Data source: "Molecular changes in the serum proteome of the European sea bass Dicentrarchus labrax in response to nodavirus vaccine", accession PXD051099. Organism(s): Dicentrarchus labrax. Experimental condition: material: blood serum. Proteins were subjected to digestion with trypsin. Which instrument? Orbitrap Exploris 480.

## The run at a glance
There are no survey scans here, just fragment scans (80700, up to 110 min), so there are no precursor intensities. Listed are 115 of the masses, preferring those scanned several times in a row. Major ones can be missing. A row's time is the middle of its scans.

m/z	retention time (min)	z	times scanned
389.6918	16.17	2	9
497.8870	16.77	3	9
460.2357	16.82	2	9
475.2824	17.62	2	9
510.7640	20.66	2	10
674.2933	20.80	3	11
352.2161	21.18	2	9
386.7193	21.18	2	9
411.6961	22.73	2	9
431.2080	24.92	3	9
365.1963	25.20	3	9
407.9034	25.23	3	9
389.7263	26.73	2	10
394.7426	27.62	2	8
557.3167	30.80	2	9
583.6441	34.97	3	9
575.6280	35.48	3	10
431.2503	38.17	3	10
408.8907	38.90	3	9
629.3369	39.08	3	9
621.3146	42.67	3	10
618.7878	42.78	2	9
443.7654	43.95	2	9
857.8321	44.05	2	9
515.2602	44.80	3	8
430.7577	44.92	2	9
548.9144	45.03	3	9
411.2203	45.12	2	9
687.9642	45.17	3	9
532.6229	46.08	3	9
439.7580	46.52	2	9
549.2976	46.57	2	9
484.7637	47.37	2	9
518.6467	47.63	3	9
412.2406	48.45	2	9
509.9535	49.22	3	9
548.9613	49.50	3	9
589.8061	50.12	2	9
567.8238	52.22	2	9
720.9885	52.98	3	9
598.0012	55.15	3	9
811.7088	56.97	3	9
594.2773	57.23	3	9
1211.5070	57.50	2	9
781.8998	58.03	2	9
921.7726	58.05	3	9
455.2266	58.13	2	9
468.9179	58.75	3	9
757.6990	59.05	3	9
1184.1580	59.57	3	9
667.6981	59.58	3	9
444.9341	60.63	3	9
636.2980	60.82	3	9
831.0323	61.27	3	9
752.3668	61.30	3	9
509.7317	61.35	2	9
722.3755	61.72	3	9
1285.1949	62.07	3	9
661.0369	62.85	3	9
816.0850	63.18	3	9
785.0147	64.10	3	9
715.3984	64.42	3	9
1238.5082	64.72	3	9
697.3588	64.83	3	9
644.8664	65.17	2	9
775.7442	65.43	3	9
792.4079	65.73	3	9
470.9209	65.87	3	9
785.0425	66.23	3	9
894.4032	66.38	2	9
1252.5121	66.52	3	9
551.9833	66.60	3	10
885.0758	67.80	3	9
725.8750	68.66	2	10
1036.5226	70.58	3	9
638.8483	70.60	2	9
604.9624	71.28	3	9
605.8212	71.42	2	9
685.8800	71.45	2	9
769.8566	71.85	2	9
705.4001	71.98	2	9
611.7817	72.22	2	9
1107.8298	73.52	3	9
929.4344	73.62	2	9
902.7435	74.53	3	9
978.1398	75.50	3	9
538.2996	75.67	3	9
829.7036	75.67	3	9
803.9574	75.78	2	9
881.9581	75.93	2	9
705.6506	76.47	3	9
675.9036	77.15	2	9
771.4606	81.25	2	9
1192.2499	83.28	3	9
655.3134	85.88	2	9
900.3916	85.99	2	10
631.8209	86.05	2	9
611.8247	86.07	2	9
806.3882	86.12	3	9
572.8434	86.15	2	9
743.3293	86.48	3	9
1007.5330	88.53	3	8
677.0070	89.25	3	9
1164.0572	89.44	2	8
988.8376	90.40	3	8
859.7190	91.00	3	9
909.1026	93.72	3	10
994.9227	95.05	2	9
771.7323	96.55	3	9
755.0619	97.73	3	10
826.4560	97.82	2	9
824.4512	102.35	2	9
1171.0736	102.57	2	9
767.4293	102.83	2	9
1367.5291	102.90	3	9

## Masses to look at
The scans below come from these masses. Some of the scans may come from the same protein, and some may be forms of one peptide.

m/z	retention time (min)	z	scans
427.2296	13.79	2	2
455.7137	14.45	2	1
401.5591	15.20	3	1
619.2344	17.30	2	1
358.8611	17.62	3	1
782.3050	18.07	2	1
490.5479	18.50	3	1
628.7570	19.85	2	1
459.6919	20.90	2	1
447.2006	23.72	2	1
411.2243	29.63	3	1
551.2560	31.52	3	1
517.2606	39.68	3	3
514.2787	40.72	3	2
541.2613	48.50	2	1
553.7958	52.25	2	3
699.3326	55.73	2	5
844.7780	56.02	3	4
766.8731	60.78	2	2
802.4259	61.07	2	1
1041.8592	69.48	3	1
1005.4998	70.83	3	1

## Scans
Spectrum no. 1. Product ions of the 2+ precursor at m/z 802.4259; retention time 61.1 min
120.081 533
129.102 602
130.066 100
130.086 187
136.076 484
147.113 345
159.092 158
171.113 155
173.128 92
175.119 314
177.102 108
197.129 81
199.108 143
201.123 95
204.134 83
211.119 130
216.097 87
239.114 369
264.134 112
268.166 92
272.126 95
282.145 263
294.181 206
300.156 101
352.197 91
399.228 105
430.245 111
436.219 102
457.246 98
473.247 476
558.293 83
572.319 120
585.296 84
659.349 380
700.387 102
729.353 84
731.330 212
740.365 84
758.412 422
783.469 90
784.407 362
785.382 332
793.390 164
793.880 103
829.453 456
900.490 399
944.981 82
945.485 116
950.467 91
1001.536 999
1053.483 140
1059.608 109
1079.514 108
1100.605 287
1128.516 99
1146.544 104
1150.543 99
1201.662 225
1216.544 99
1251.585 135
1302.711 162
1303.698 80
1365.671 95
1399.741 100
Proposed sequence: GFPTTVTAAVSVPSNR
Match confidence: 99%
From: Proteoglycan 4b (prg4b, A0A8C4IS11)
Labelled peaks: {"120.081": "F immonium", "171.113": "int(AV)", "173.128": "int(TV-CO)", "175.119": "y1", "177.102": "a2", "197.129": "int(VP)", "199.108": "int(PT)", "201.123": "int(TV)", "282.145": "int(PTT-H2O)", "300.156": "int(PTT)", "473.247": "y4", "572.319": "y5", "585.296": "b6-H2O", "659.349": "y6", "700.387": "y14(2+)", "758.412": "y7", "829.453": "y8", "900.490": "y9", "945.485": "b10", "1001.536": "y10", "1100.605": "y11", "1201.662": "y12", "1302.711": "y13", "1399.741": "y14"}

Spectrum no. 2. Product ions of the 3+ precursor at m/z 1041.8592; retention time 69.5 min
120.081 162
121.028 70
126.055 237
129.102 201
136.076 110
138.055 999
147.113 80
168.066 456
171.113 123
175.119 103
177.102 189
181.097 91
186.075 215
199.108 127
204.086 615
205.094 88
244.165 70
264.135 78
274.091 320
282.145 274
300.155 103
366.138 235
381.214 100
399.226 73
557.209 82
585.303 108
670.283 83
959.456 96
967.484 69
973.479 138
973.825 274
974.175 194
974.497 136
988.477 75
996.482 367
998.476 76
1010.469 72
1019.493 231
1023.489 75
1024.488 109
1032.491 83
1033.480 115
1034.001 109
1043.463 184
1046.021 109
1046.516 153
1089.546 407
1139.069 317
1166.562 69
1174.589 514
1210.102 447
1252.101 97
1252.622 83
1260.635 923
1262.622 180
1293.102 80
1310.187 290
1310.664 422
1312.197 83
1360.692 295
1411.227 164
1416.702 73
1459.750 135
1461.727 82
Proposed sequence: GFPTTVTAAVSVPSNREPEGYKYYVFSR with an M+1 precursor
Match confidence: 90%
From: Proteoglycan 4b (prg4b, A0A8C4IS11)
Labelled peaks: {"120.081": "F immonium", "136.076": "Y immonium", "175.119": "y1", "177.102": "a2", "205.094": "b2", "282.145": "int(PTT-H2O)", "300.155": "int(PTT)", "399.226": "int(PTTV)", "585.303": "b6-H2O", "996.482": "y16(2+)", "1046.021": "y17(2+)", "1046.516": "y17(2+) iso1", "1089.546": "y18(2+)", "1139.069": "y19(2+)", "1174.589": "y20(2+)", "1210.102": "y21(2+)", "1252.101": "y22-NH3(2+)", "1260.635": "y22(2+)", "1310.187": "y23(2+)", "1360.692": "y24(2+)", "1411.227": "y25(2+)", "1459.750": "y26(2+)"}

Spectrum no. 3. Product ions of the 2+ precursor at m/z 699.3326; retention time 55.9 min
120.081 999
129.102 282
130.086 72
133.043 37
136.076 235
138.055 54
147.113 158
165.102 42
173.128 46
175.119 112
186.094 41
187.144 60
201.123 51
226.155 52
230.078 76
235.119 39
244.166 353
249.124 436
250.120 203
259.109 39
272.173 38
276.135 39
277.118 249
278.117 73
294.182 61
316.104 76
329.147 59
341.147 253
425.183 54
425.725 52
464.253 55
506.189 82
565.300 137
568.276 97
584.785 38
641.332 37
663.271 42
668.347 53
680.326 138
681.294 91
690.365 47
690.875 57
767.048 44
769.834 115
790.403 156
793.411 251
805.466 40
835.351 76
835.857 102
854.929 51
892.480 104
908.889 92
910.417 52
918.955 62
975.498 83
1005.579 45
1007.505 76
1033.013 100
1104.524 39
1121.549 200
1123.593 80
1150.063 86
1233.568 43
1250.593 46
Proposed sequence: FENDVLDTGYPK
Match confidence: 99%
From: Proteoglycan 4b (prg4b, A0A8C4IS11)
Labelled peaks: {"120.081": "F immonium", "129.102": "y1-H2O", "130.086": "y1-NH3", "136.076": "Y immonium", "147.113": "y1", "226.155": "y2-H2O", "230.078": "int(ND)", "244.166": "y2", "249.124": "a2", "259.109": "b2-H2O", "277.118": "b2", "329.147": "int(NDV)", "464.253": "y4", "506.189": "b4", "565.300": "y5", "680.326": "y6", "793.411": "y7", "892.480": "y8", "1007.505": "y9", "1104.524": "y10-NH3", "1121.549": "y10", "1233.568": "y11-NH3", "1250.593": "y11"}

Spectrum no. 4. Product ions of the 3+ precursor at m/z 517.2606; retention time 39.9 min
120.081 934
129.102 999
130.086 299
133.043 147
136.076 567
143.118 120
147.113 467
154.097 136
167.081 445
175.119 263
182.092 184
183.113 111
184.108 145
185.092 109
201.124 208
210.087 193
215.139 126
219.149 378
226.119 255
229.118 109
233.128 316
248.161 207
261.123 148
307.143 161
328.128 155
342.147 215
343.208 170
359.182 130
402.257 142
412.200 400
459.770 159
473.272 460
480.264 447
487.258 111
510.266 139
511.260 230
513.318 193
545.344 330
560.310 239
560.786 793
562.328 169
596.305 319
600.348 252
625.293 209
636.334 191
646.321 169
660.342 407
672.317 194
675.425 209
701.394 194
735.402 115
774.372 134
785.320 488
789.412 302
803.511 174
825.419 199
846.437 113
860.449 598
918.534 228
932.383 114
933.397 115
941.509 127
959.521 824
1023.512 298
Proposed sequence: QMVAPYAEDLREK
Match confidence: 99%
From: Apolipoprotein A-IV (LOC127366627, A0A8C4DA12)
Labelled peaks: {"129.102": "y1-H2O", "130.086": "y1-NH3", "136.076": "Y immonium", "147.113": "y1", "342.147": "b3-NH3", "412.200": "b4-H2O", "511.260": "p-H2O(3+)", "545.344": "y4", "560.786": "y9(2+)", "596.305": "y10(2+)", "672.317": "b6-H2O", "789.412": "y6", "860.449": "y7", "1023.512": "y8"}

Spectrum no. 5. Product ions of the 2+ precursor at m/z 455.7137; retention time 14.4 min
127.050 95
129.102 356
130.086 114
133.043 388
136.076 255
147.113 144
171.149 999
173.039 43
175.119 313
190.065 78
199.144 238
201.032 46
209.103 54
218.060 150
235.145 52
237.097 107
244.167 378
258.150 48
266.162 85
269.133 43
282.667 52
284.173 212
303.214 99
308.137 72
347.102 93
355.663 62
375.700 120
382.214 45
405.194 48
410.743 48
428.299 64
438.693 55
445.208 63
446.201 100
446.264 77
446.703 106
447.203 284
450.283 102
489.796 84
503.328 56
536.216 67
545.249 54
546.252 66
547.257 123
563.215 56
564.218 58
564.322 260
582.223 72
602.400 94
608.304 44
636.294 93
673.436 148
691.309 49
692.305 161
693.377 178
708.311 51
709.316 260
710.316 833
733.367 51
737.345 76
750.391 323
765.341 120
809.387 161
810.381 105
Proposed sequence: C[+57.0215]GENFKR
Match confidence: 99%
From: Proteoglycan 4b (prg4b, A0A8C4IS11)
Labelled peaks: {"133.043": "a1", "175.119": "y1", "190.065": "a2", "218.060": "b2", "282.667": "y4(2+)", "303.214": "y2", "347.102": "b3", "375.700": "y6(2+)", "447.203": "p-NH3(2+)", "450.283": "y3", "564.322": "y4", "733.367": "y6-NH3", "750.391": "y6"}

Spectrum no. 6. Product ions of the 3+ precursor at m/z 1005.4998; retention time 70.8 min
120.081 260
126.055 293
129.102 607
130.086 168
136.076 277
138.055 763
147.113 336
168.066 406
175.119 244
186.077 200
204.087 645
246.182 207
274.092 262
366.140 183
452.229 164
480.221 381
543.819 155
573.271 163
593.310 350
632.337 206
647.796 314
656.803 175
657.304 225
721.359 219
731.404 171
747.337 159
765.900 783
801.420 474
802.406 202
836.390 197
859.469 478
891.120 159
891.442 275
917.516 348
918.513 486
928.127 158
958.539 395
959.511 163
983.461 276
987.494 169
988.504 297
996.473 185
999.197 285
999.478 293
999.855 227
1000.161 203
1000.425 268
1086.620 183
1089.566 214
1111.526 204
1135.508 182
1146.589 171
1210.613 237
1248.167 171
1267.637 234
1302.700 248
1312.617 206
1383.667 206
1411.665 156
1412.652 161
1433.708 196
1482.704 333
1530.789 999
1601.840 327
Proposed sequence: VDQHLQDFQNSVAPMTDKVQVELSQR with an M+2 precursor
Match confidence: 99%
From: Apolipoprotein A-IV (LOC127366627, A0A8C4DA12)
Labelled peaks: {"120.081": "F immonium", "175.119": "y1", "452.229": "a4", "480.221": "b4", "543.819": "y9(2+)", "573.271": "int(PMTDK)", "593.310": "b5", "632.337": "y5", "647.796": "b11-H2O(2+)", "656.803": "b11(2+)", "657.304": "b11(2+) iso1", "721.359": "b6", "731.404": "y6", "765.900": "y13(2+)", "801.420": "y14(2+)", "836.390": "b7", "859.469": "y7", "958.539": "y8", "983.461": "b8", "1086.620": "y9", "1111.526": "b9", "1146.589": "y20(2+)", "1210.613": "y21(2+)", "1302.700": "y11", "1312.617": "b11", "1383.667": "a12", "1411.665": "b12", "1482.704": "b13", "1530.789": "y13", "1601.840": "y14"}

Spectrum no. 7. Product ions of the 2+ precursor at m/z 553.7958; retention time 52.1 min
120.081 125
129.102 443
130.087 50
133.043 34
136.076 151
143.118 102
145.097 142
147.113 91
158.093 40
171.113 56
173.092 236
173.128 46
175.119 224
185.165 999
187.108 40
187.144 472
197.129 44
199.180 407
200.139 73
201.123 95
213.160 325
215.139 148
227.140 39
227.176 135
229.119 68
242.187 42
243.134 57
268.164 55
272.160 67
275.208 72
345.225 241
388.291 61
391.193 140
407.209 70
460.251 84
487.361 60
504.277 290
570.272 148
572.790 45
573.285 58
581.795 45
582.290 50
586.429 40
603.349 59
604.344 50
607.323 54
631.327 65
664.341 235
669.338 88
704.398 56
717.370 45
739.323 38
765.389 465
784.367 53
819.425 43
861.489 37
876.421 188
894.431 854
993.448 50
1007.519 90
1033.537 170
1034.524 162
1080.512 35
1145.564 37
Proposed sequence: VIETGFDGLR
Match confidence: 99%
From: Proteoglycan 4b (prg4b, A0A8C4IS11)
Labelled peaks: {"120.081": "F immonium", "143.118": "int(GL-CO)", "158.093": "y1-NH3", "171.113": "int(GL)", "175.119": "y1", "185.165": "a2", "213.160": "b2", "215.139": "int(IE-CO)", "243.134": "int(IE)", "345.225": "y3", "460.251": "y4", "607.323": "y5", "664.341": "y6", "765.389": "y7", "876.421": "y8-H2O", "894.431": "y8", "1007.519": "y9"}
Likely co-fragmented peptide: ILTAVEGDC[+57.0215]DVVLKK/3 at m/z 553.97, with y1 147.113, b2 227.176, y2 275.208, y3 388.291, y4 487.361, y5 586.429, y7 861.489, y9 1033.537

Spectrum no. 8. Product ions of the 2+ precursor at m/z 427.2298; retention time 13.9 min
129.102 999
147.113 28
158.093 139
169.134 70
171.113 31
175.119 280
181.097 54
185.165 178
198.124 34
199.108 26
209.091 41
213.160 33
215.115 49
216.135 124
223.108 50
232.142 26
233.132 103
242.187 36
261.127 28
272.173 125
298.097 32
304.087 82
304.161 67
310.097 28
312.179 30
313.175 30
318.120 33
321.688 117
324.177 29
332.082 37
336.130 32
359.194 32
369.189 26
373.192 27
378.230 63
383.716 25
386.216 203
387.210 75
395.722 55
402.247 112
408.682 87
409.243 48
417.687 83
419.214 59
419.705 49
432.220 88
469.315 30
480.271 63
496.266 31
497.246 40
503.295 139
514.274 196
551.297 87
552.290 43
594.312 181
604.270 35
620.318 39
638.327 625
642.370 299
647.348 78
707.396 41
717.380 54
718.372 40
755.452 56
Proposed sequence: SKSYNVR
Match confidence: 90%
From: Proteoglycan 4b (prg4b, A0A8C4IS11)
Labelled peaks: {"158.093": "y1-NH3", "175.119": "y1", "198.124": "b2-H2O", "199.108": "b2-NH3", "216.135": "b2", "383.716": "y6(2+)", "551.297": "y4", "620.318": "y5-H2O", "638.327": "y5"}

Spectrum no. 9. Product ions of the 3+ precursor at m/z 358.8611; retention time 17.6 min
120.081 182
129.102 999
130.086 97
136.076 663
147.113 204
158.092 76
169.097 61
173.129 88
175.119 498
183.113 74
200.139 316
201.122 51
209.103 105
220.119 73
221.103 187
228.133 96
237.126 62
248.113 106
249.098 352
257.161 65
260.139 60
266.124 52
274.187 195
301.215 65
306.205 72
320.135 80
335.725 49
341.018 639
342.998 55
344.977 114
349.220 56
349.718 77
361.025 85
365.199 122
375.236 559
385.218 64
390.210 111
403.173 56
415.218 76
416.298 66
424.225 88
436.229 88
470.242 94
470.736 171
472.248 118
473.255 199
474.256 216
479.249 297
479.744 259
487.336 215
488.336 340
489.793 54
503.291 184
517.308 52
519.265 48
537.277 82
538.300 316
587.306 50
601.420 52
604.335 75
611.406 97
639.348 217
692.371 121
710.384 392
Proposed sequence: VQHATYTVR
Match confidence: 99%
From: Proteoglycan 4b (prg4b, A0A8C4IS11)
Labelled peaks: {"136.076": "Y immonium", "158.092": "y1-NH3", "173.129": "int(TV-CO)", "175.119": "y1", "183.113": "int(TV-H2O)", "200.139": "a2", "201.122": "int(TV)", "209.103": "int(HA)", "228.133": "b2", "257.161": "y2-NH3", "260.139": "b5-H2O(2+)", "266.124": "int(QH)", "274.187": "y2", "365.199": "b3", "375.236": "y3", "415.218": "y7-H2O(2+)", "424.225": "y7(2+)", "436.229": "b4", "479.249": "y8-H2O(2+)", "479.744": "y8-NH3(2+)", "519.265": "b5-H2O", "537.277": "b5", "538.300": "y4", "639.348": "y5", "692.371": "y6-H2O", "710.384": "y6"}

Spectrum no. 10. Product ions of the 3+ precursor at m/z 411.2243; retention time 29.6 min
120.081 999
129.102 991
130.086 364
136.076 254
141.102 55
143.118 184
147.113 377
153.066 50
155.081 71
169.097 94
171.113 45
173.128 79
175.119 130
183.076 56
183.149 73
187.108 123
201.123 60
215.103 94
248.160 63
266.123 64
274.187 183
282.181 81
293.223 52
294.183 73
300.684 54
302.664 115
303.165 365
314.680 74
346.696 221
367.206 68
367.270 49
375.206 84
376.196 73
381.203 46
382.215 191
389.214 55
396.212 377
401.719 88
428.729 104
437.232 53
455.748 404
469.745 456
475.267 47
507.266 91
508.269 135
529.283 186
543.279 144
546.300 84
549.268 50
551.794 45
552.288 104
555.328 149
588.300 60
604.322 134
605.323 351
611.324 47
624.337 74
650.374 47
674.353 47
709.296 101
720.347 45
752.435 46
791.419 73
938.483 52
Proposed sequence: RRESVYFFK
Match confidence: 99%
From: Proteoglycan 4b (prg4b, A0A8C4IS11)
Labelled peaks: {"120.081": "F immonium", "129.102": "y1-H2O", "130.086": "y1-NH3", "136.076": "Y immonium", "147.113": "y1", "294.183": "y2", "302.664": "y4(2+)", "314.680": "b5(2+)", "396.212": "b6(2+)", "469.745": "b7(2+)", "529.283": "b4", "543.279": "b8(2+)", "611.324": "b5-NH3", "791.419": "b6", "938.483": "b7"}

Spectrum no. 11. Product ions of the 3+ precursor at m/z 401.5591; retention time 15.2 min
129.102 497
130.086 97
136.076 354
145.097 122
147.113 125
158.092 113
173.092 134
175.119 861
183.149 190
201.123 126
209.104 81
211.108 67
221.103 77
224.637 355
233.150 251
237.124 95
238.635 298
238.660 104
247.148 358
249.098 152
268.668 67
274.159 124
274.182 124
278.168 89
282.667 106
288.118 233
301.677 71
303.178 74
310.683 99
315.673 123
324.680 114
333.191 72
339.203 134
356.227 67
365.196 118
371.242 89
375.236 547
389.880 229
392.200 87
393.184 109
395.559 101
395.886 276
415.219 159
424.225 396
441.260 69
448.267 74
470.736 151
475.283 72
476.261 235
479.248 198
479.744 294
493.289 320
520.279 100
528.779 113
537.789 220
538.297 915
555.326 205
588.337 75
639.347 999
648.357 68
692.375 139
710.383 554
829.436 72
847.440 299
Relative to scan 9, the neutral mass is about 128.09 Da heavier. Shared peaks include scan 9's y1, y3, y4, y5, y6 and y7(2+). Shifted by that mass: that scan's b2 to 356.227 (b3 here), b3 to 493.289 (b4 here).
Proposed sequence: KVQHATYTVR
Match confidence: 99%
From: Proteoglycan 4b (prg4b, A0A8C4IS11)
Labelled peaks: {"136.076": "Y immonium", "145.097": "int(AT-CO)", "158.092": "y1-NH3", "173.092": "int(AT)", "175.119": "y1", "201.123": "int(TV)", "209.104": "int(HA)", "238.635": "b4-NH3(2+)", "247.148": "b4(2+)", "282.667": "b5(2+)", "324.680": "b6-NH3(2+)", "333.191": "b6(2+)", "339.203": "b3-NH3", "356.227": "b3", "365.196": "int(VQH)", "375.236": "y3", "395.559": "p-H2O(3+)", "395.886": "p-NH3(3+)", "415.219": "y7-H2O(2+)", "424.225": "y7(2+)", "476.261": "b4-NH3", "479.248": "y8-H2O(2+)", "479.744": "y8-NH3(2+)", "493.289": "b4", "528.779": "y9-H2O(2+)", "537.789": "y9(2+)", "538.297": "y4", "639.347": "y5", "692.375": "y6-H2O", "710.383": "y6", "829.436": "y7-H2O", "847.440": "y7"}

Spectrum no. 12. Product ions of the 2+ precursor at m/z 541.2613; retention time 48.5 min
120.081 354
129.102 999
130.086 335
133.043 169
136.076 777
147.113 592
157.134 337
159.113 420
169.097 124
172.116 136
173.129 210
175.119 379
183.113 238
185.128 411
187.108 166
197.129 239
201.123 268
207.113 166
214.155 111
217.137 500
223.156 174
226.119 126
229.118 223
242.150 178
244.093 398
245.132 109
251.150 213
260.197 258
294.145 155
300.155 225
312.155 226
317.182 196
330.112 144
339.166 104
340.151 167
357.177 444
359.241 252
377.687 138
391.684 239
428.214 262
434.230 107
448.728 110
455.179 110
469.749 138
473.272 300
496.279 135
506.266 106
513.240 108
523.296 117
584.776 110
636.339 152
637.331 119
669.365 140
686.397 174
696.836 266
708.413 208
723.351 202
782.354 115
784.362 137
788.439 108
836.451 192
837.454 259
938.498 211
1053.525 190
Proposed sequence: unassigned

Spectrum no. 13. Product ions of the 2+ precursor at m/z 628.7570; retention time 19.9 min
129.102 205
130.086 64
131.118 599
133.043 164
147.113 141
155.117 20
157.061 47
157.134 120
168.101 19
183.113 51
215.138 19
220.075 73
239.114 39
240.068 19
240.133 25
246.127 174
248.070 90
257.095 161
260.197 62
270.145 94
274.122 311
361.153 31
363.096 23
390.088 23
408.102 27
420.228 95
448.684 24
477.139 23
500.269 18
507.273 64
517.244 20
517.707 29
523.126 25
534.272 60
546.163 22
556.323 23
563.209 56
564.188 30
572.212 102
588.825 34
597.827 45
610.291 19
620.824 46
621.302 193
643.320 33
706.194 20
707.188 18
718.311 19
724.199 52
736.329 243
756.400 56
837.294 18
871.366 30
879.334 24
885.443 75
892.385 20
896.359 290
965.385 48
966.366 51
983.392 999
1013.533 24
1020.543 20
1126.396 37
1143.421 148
Proposed sequence: LC[+57.0215]SC[+57.0215]DSNC[+57.0215]IK
Match confidence: 99%
From: Proteoglycan 4b (prg4b, A0A8C4IS11)
Labelled peaks: {"129.102": "y1-H2O", "130.086": "y1-NH3", "133.043": "C(cam) immonium", "147.113": "y1", "220.075": "int(C[+57.0215]S-CO)", "246.127": "a2", "248.070": "int(C[+57.0215]S)", "260.197": "y2", "274.122": "b2", "361.153": "b3", "363.096": "int(SC[+57.0215]D)", "390.088": "int(C[+57.0215]SC[+57.0215]-H2O)", "408.102": "int(C[+57.0215]SC[+57.0215])", "420.228": "y3", "448.684": "y7(2+)", "477.139": "int(C[+57.0215]DSN)", "517.244": "y4-NH3", "523.126": "int(C[+57.0215]SC[+57.0215]D)", "534.272": "y4", "563.209": "y9-H2O(2+)", "572.212": "y9(2+)", "621.302": "y5", "736.329": "y6", "837.294": "b7", "879.334": "y7-NH3", "896.359": "y7", "965.385": "y8-H2O", "966.366": "y8-NH3", "983.392": "y8", "1126.396": "y9-NH3", "1143.421": "y9"}

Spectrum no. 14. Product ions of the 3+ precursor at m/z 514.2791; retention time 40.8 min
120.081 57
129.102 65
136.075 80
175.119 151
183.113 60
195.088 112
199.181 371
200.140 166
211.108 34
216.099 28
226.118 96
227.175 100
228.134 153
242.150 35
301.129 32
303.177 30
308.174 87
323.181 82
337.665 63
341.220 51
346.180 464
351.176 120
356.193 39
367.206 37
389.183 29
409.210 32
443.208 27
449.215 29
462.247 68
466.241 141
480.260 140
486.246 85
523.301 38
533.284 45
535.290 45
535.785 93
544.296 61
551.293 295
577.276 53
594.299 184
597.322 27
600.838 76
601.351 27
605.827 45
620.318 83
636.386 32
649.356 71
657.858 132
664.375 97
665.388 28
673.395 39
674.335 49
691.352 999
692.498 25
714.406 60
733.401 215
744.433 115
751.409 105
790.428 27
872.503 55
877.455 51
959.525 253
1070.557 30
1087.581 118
Proposed sequence: GHITAALSVPQYQR
Match confidence: 99%
From: Proteoglycan 4b (prg4b, A0A8C4IS11)
Labelled peaks: {"136.075": "Y immonium", "175.119": "y1", "195.088": "b2", "226.118": "int(PQ)", "303.177": "y2", "308.174": "b3", "337.665": "y5-NH3(2+)", "346.180": "y5(2+)", "367.206": "b8-H2O(2+)", "389.183": "int(PQY)", "449.215": "y3-NH3", "462.247": "b5-H2O", "466.241": "y3", "480.260": "b5", "523.301": "a6", "533.284": "b6-H2O", "551.293": "b6", "577.276": "y4-NH3", "594.299": "y4", "636.386": "a7", "664.375": "b7", "691.352": "y5", "733.401": "b8-H2O", "751.409": "b8", "790.428": "y6", "877.455": "y7"}
Likely co-fragmented peptide: IINLQSQAEQLKR/3 at m/z 514.30, with b2 227.175, b3 341.220, y5 673.395, y6 744.433, y8 959.525, y9 1087.581

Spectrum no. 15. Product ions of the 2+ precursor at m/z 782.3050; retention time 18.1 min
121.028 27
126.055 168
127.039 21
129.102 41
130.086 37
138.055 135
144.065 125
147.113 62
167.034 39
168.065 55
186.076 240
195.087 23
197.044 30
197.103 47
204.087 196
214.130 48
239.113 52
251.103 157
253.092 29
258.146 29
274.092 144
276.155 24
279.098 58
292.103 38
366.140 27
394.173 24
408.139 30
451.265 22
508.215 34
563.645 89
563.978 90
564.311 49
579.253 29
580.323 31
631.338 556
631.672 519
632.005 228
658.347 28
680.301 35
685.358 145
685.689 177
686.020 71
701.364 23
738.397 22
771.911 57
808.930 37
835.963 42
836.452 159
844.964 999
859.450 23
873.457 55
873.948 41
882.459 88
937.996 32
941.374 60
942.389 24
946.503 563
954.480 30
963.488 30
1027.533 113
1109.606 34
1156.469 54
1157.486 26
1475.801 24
Proposed sequence: DYESQC[+57.0215]TTANSC[+57.0215]K
Match confidence: 90%
From: Proteoglycan 4b (prg4b, A0A8C4IS11)
Labelled peaks: {"129.102": "y1-H2O", "130.086": "y1-NH3", "147.113": "y1", "251.103": "a2", "279.098": "b2", "394.173": "y3", "408.139": "b3", "508.215": "y4", "579.253": "y5", "680.301": "y6", "941.374": "y8", "1156.469": "y10"}

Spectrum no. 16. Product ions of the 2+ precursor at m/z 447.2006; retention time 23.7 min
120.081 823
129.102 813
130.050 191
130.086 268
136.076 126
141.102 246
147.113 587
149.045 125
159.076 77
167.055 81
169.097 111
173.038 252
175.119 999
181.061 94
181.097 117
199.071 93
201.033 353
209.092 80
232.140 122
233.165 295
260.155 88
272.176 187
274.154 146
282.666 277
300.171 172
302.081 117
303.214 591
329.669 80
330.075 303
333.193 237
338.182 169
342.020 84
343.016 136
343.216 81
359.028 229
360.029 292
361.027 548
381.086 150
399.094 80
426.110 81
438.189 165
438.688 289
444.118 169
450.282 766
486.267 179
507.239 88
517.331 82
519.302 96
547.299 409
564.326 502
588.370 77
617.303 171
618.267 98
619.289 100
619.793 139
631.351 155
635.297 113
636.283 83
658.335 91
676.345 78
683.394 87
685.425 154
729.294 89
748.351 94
Against scan 5, the neutral mass is about 17.03 Da lighter. The peaks in common include scan 5's y1, y2, y3, y4 and y4(2+). Shifted by that mass: that scan's b2 to 201.033, b3 to 330.075.
Proposed sequence: C[+39.9949]GENFKR
Match confidence: 60%
From: Proteoglycan 4b (prg4b, A0A8C4IS11), if the peptide is right
Labelled peaks: {"120.081": "F immonium", "173.038": "a2", "175.119": "y1", "201.033": "b2", "274.154": "y4-NH3(2+)", "282.666": "y4(2+)", "302.081": "a3", "303.214": "y2", "330.075": "b3", "338.182": "y5-H2O(2+)", "426.110": "b4-H2O", "438.688": "p-NH3(2+)", "444.118": "b4", "450.282": "y3", "547.299": "y4-NH3", "564.326": "y4", "676.345": "y5-NH3"}

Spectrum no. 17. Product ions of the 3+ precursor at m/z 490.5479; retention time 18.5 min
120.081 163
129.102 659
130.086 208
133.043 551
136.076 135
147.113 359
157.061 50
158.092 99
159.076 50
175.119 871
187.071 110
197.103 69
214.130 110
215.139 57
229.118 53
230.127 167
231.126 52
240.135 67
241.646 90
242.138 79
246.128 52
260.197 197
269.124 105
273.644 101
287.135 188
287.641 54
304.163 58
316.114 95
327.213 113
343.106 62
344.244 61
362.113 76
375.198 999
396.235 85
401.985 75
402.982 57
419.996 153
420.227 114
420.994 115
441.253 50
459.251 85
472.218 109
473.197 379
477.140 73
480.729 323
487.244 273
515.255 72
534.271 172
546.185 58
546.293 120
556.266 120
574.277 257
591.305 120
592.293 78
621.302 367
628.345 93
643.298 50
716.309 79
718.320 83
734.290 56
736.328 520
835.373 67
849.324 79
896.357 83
Relative to scan 13, the neutral mass is about 213.12 Da heavier. Shared peaks include scan 13's y1, y2, y3, y4, y5, y6 and y7. Shifted by that mass: that scan's b2 to 487.244 (b4 here), b3 to 574.277 (b5 here).
Proposed sequence: GRLC[+57.0215]SC[+57.0215]DSNC[+57.0215]IK
Match confidence: 99%
From: Proteoglycan 4b (prg4b, A0A8C4IS11)
Labelled peaks: {"129.102": "y1-H2O", "130.086": "y1-NH3", "133.043": "C(cam) immonium", "147.113": "y1", "197.103": "b2-NH3", "214.130": "b2", "260.197": "y2", "287.641": "b5(2+)", "327.213": "b3", "362.113": "int(SNC[+57.0215])", "420.227": "y3", "459.251": "a4", "477.140": "int(C[+57.0215]DSN)", "487.244": "b4", "534.271": "y4", "556.266": "b5-H2O", "574.277": "b5", "621.302": "y5", "718.320": "y6-H2O", "736.328": "y6", "896.357": "y7"}

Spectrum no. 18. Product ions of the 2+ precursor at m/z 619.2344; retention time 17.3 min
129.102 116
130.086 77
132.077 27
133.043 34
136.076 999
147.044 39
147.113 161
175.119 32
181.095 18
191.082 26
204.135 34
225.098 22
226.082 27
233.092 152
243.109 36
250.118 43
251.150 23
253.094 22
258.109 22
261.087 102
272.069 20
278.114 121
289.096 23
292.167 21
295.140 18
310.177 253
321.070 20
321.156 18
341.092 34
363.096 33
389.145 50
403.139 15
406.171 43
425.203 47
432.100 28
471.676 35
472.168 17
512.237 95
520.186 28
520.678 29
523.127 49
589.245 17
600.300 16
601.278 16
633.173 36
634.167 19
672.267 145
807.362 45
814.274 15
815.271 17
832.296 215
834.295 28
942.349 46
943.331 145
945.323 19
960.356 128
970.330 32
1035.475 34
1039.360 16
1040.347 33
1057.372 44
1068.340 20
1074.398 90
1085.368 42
Proposed sequence: YNQC[+57.0215]C[+57.0215]SDYK
Match confidence: 99%
From: Proteoglycan 4b (prg4b, A0A8C4IS11)
Labelled peaks: {"129.102": "y1-H2O", "130.086": "y1-NH3", "133.043": "C(cam) immonium", "136.076": "Y immonium", "147.113": "y1", "243.109": "int(NQ)", "250.118": "a2", "261.087": "b2-NH3", "278.114": "b2", "289.096": "int(QC[+57.0215])", "292.167": "y2-H2O", "310.177": "y2", "321.070": "int(C[+57.0215]C[+57.0215])", "363.096": "int(C[+57.0215]SD)", "389.145": "b3-NH3", "403.139": "int(NQC[+57.0215])", "406.171": "b3", "425.203": "y3", "471.676": "y7-H2O(2+)", "472.168": "y7-NH3(2+)", "512.237": "y4", "523.127": "int(C[+57.0215]C[+57.0215]SD)", "672.267": "y5", "815.271": "y6-NH3", "832.296": "y6", "942.349": "y7-H2O", "943.331": "y7-NH3", "960.356": "y7", "1057.372": "y8-NH3", "1074.398": "y8"}

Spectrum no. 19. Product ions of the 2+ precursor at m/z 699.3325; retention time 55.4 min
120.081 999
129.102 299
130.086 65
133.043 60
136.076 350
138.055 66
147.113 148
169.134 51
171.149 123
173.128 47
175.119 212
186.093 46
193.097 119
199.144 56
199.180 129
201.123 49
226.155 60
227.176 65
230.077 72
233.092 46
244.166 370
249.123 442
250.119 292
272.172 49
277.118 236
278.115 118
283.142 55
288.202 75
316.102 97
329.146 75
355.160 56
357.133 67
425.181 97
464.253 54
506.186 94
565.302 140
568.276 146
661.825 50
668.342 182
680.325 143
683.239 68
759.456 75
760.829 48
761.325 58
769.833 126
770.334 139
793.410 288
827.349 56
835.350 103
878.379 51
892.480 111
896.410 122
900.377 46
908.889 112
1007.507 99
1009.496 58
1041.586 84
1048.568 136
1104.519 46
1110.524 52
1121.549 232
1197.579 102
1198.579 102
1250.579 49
The same precursor as scan 3. The peaks in common include that scan's y2, y4, y5, y6, y7, y8, y9 and y10.
Proposed sequence: FENDVLDTGYPK
Match confidence: 99%
From: Proteoglycan 4b (prg4b, A0A8C4IS11)
Labelled peaks: {"120.081": "F immonium", "129.102": "y1-H2O", "130.086": "y1-NH3", "136.076": "Y immonium", "147.113": "y1", "226.155": "y2-H2O", "230.077": "int(ND)", "244.166": "y2", "249.123": "a2", "277.118": "b2", "329.146": "int(NDV)", "464.253": "y4", "506.186": "b4", "565.302": "y5", "680.325": "y6", "793.410": "y7", "892.480": "y8", "1007.507": "y9", "1104.519": "y10-NH3", "1121.549": "y10"}

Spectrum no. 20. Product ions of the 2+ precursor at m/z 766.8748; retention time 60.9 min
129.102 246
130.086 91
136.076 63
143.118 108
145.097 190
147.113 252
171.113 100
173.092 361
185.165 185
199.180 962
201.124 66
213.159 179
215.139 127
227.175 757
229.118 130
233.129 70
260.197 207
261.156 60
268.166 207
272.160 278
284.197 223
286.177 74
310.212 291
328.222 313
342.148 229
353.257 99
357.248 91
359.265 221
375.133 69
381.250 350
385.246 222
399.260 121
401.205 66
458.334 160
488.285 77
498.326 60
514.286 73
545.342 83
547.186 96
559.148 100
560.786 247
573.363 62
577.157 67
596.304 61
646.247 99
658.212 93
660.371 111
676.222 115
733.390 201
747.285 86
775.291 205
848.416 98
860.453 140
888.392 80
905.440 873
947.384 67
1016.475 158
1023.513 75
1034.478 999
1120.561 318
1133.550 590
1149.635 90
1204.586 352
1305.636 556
Relative to scan 4, the neutral mass is about 17.02 Da lighter. The peaks in common include scan 4's y1, y4, y7, y8, y9(2+) and y10(2+).
Proposed sequence: [-17.0265]-QMVAPYAEDLREK
Match confidence: 90%
From: Apolipoprotein A-IV (LOC127366627, A0A8C4DA12)
Labelled peaks: {"129.102": "y1-H2O", "130.086": "y1-NH3", "136.076": "Y immonium", "147.113": "y1", "342.148": "b3", "545.342": "y4", "560.786": "y9(2+)", "596.304": "y10(2+)", "660.371": "y5", "860.453": "y7", "1023.513": "y8", "1120.561": "y9"}
Likely co-fragmented peptide: ILTAVEGDC[+57.0215]DVVLK/2 at m/z 766.40, with b2 227.175, y2 260.197, b3 328.222, y3 359.265, b4 399.260, y4 458.334, b5 498.326, y5 573.363, y6 733.390, y7 848.416, y8 905.440, y9 1034.478, y10 1133.550, y11 1204.586, y12 1305.636

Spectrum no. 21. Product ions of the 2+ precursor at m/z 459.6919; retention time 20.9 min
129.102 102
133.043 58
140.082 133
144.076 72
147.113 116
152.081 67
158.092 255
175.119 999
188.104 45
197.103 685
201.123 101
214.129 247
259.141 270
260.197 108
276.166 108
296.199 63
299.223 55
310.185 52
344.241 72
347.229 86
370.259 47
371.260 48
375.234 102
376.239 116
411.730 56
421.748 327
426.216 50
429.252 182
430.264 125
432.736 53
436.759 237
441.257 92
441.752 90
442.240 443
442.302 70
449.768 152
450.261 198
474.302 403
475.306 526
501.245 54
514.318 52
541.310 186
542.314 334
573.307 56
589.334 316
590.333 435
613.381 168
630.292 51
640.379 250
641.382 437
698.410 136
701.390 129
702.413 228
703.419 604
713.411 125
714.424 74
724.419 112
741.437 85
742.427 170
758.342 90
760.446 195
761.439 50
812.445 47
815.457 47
Proposed sequence: C[+57.0215]GAEYYR
Match confidence: 90%
From: Proteoglycan 4b (prg4b, A0A8C4IS11)
Labelled peaks: {"133.043": "a1", "158.092": "y1-NH3", "175.119": "y1", "501.245": "y3", "630.292": "y4", "758.342": "y6"}
Likely co-fragmented peptide: GRIDVVTR/2 at m/z 458.27, with b2 214.129, y2 276.166, y3 375.234, b4 442.240, y4 474.302, b5 541.310, y5 589.334, b6 640.379, y6 702.413

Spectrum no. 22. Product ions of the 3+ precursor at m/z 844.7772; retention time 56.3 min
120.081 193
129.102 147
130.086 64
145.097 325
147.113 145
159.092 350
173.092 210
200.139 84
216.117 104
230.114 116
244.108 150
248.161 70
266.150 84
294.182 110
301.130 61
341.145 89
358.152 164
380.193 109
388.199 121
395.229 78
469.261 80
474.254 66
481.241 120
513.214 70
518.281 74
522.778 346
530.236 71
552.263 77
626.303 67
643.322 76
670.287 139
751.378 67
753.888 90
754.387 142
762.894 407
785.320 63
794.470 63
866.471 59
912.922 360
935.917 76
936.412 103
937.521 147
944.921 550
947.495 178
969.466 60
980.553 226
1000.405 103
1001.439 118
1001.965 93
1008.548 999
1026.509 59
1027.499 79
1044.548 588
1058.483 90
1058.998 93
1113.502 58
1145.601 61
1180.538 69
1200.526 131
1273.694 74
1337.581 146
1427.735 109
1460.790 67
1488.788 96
Proposed sequence: VDGERPVIAAPPANTPPQSNNIFK
Match confidence: 90%
From: Proteoglycan 4b (prg4b, A0A8C4IS11)
Labelled peaks: {"120.081": "F immonium", "129.102": "y1-H2O", "130.086": "y1-NH3", "147.113": "y1", "266.150": "int(APP)", "294.182": "y2", "380.193": "int(PPAN)", "469.261": "b9(2+)", "474.254": "y8(2+)", "481.241": "int(PPANT)", "522.778": "y9(2+)", "753.888": "y14-H2O(2+)", "754.387": "y14-NH3(2+)", "762.894": "y14(2+)", "866.471": "b8", "937.521": "b9", "947.495": "y8", "980.553": "a10", "1008.548": "b10", "1044.548": "y9", "1145.601": "y10", "1273.694": "b13", "1427.735": "y13", "1460.790": "a15", "1488.788": "b15"}

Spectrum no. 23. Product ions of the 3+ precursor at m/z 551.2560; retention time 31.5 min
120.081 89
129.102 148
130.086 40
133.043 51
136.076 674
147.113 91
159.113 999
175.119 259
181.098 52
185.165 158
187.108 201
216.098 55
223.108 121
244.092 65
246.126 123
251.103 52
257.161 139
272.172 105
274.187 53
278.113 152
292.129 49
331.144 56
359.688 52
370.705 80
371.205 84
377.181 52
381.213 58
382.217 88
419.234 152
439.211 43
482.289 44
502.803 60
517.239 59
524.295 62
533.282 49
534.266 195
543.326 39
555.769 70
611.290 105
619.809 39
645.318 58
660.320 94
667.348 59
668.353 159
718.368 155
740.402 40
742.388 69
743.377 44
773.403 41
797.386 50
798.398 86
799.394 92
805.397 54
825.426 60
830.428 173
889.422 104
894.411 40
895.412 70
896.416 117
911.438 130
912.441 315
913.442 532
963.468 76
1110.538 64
Proposed sequence: YSYQFGTSPTC[+57.0215]GRK
Match confidence: 99%
From: Proteoglycan 4b (prg4b, A0A8C4IS11)
Labelled peaks: {"120.081": "F immonium", "129.102": "y1-H2O", "130.086": "y1-NH3", "133.043": "C(cam) immonium", "136.076": "Y immonium", "147.113": "y1", "223.108": "a2", "251.103": "b2", "359.688": "y6(2+)", "555.769": "y10(2+)", "611.290": "y11-NH3(2+)", "718.368": "y6", "805.397": "y7", "889.422": "y8-NH3", "963.468": "y9", "1110.538": "y10"}

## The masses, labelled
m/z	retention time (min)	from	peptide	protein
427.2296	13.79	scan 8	SKSYNVR	prg4b
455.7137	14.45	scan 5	C[+57.0215]GENFKR	prg4b
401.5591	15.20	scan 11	KVQHATYTVR	prg4b
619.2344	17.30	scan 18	YNQC[+57.0215]C[+57.0215]SDYK	prg4b
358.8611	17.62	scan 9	VQHATYTVR	prg4b
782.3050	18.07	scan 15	DYESQC[+57.0215]TTANSC[+57.0215]K	prg4b
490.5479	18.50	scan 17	GRLC[+57.0215]SC[+57.0215]DSNC[+57.0215]IK	prg4b
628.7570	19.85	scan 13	LC[+57.0215]SC[+57.0215]DSNC[+57.0215]IK	prg4b
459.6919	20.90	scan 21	C[+57.0215]GAEYYR	prg4b
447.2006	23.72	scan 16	C[+39.9949]GENFKR (uncertain)	prg4b, if the peptide is right
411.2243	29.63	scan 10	RRESVYFFK	prg4b
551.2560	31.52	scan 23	YSYQFGTSPTC[+57.0215]GRK	prg4b
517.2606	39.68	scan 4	QMVAPYAEDLREK	Apolipoprotein A-IV (A0A8C4DA12)
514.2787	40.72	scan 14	GHITAALSVPQYQR	prg4b
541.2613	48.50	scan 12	no label	-
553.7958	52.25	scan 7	VIETGFDGLR	prg4b
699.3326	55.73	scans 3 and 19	FENDVLDTGYPK	prg4b
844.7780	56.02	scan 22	VDGERPVIAAPPANTPPQSNNIFK	prg4b
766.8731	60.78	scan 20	[-17.0265]-QMVAPYAEDLREK	Apolipoprotein A-IV (A0A8C4DA12)
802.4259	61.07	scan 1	GFPTTVTAAVSVPSNR	prg4b
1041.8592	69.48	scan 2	GFPTTVTAAVSVPSNREPEGYKYYVFSR with an M+1 precursor	prg4b
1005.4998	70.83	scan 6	VDQHLQDFQNSVAPMTDKVQVELSQR with an M+2 precursor	Apolipoprotein A-IV (A0A8C4DA12)

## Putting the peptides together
- Scans 1, 2, 3, 5, 7, 8, 9, 10, 11, 13, 14, 15, 17, 18, 19, 21, 22 and 23: 17 peptides of Proteoglycan 4b (prg4b, A0A8C4IS11). These scans cover residues 29-35, 54-66, 69-96, 577-621, 629-651 and 674-732 of its 737 residues. Scan 16 may belong here too.
- Scans 4, 6 and 20: 2 peptides of Apolipoprotein A-IV (LOC127366627, A0A8C4DA12). These scans cover residues 193-218 and 224-236 of its 259 residues.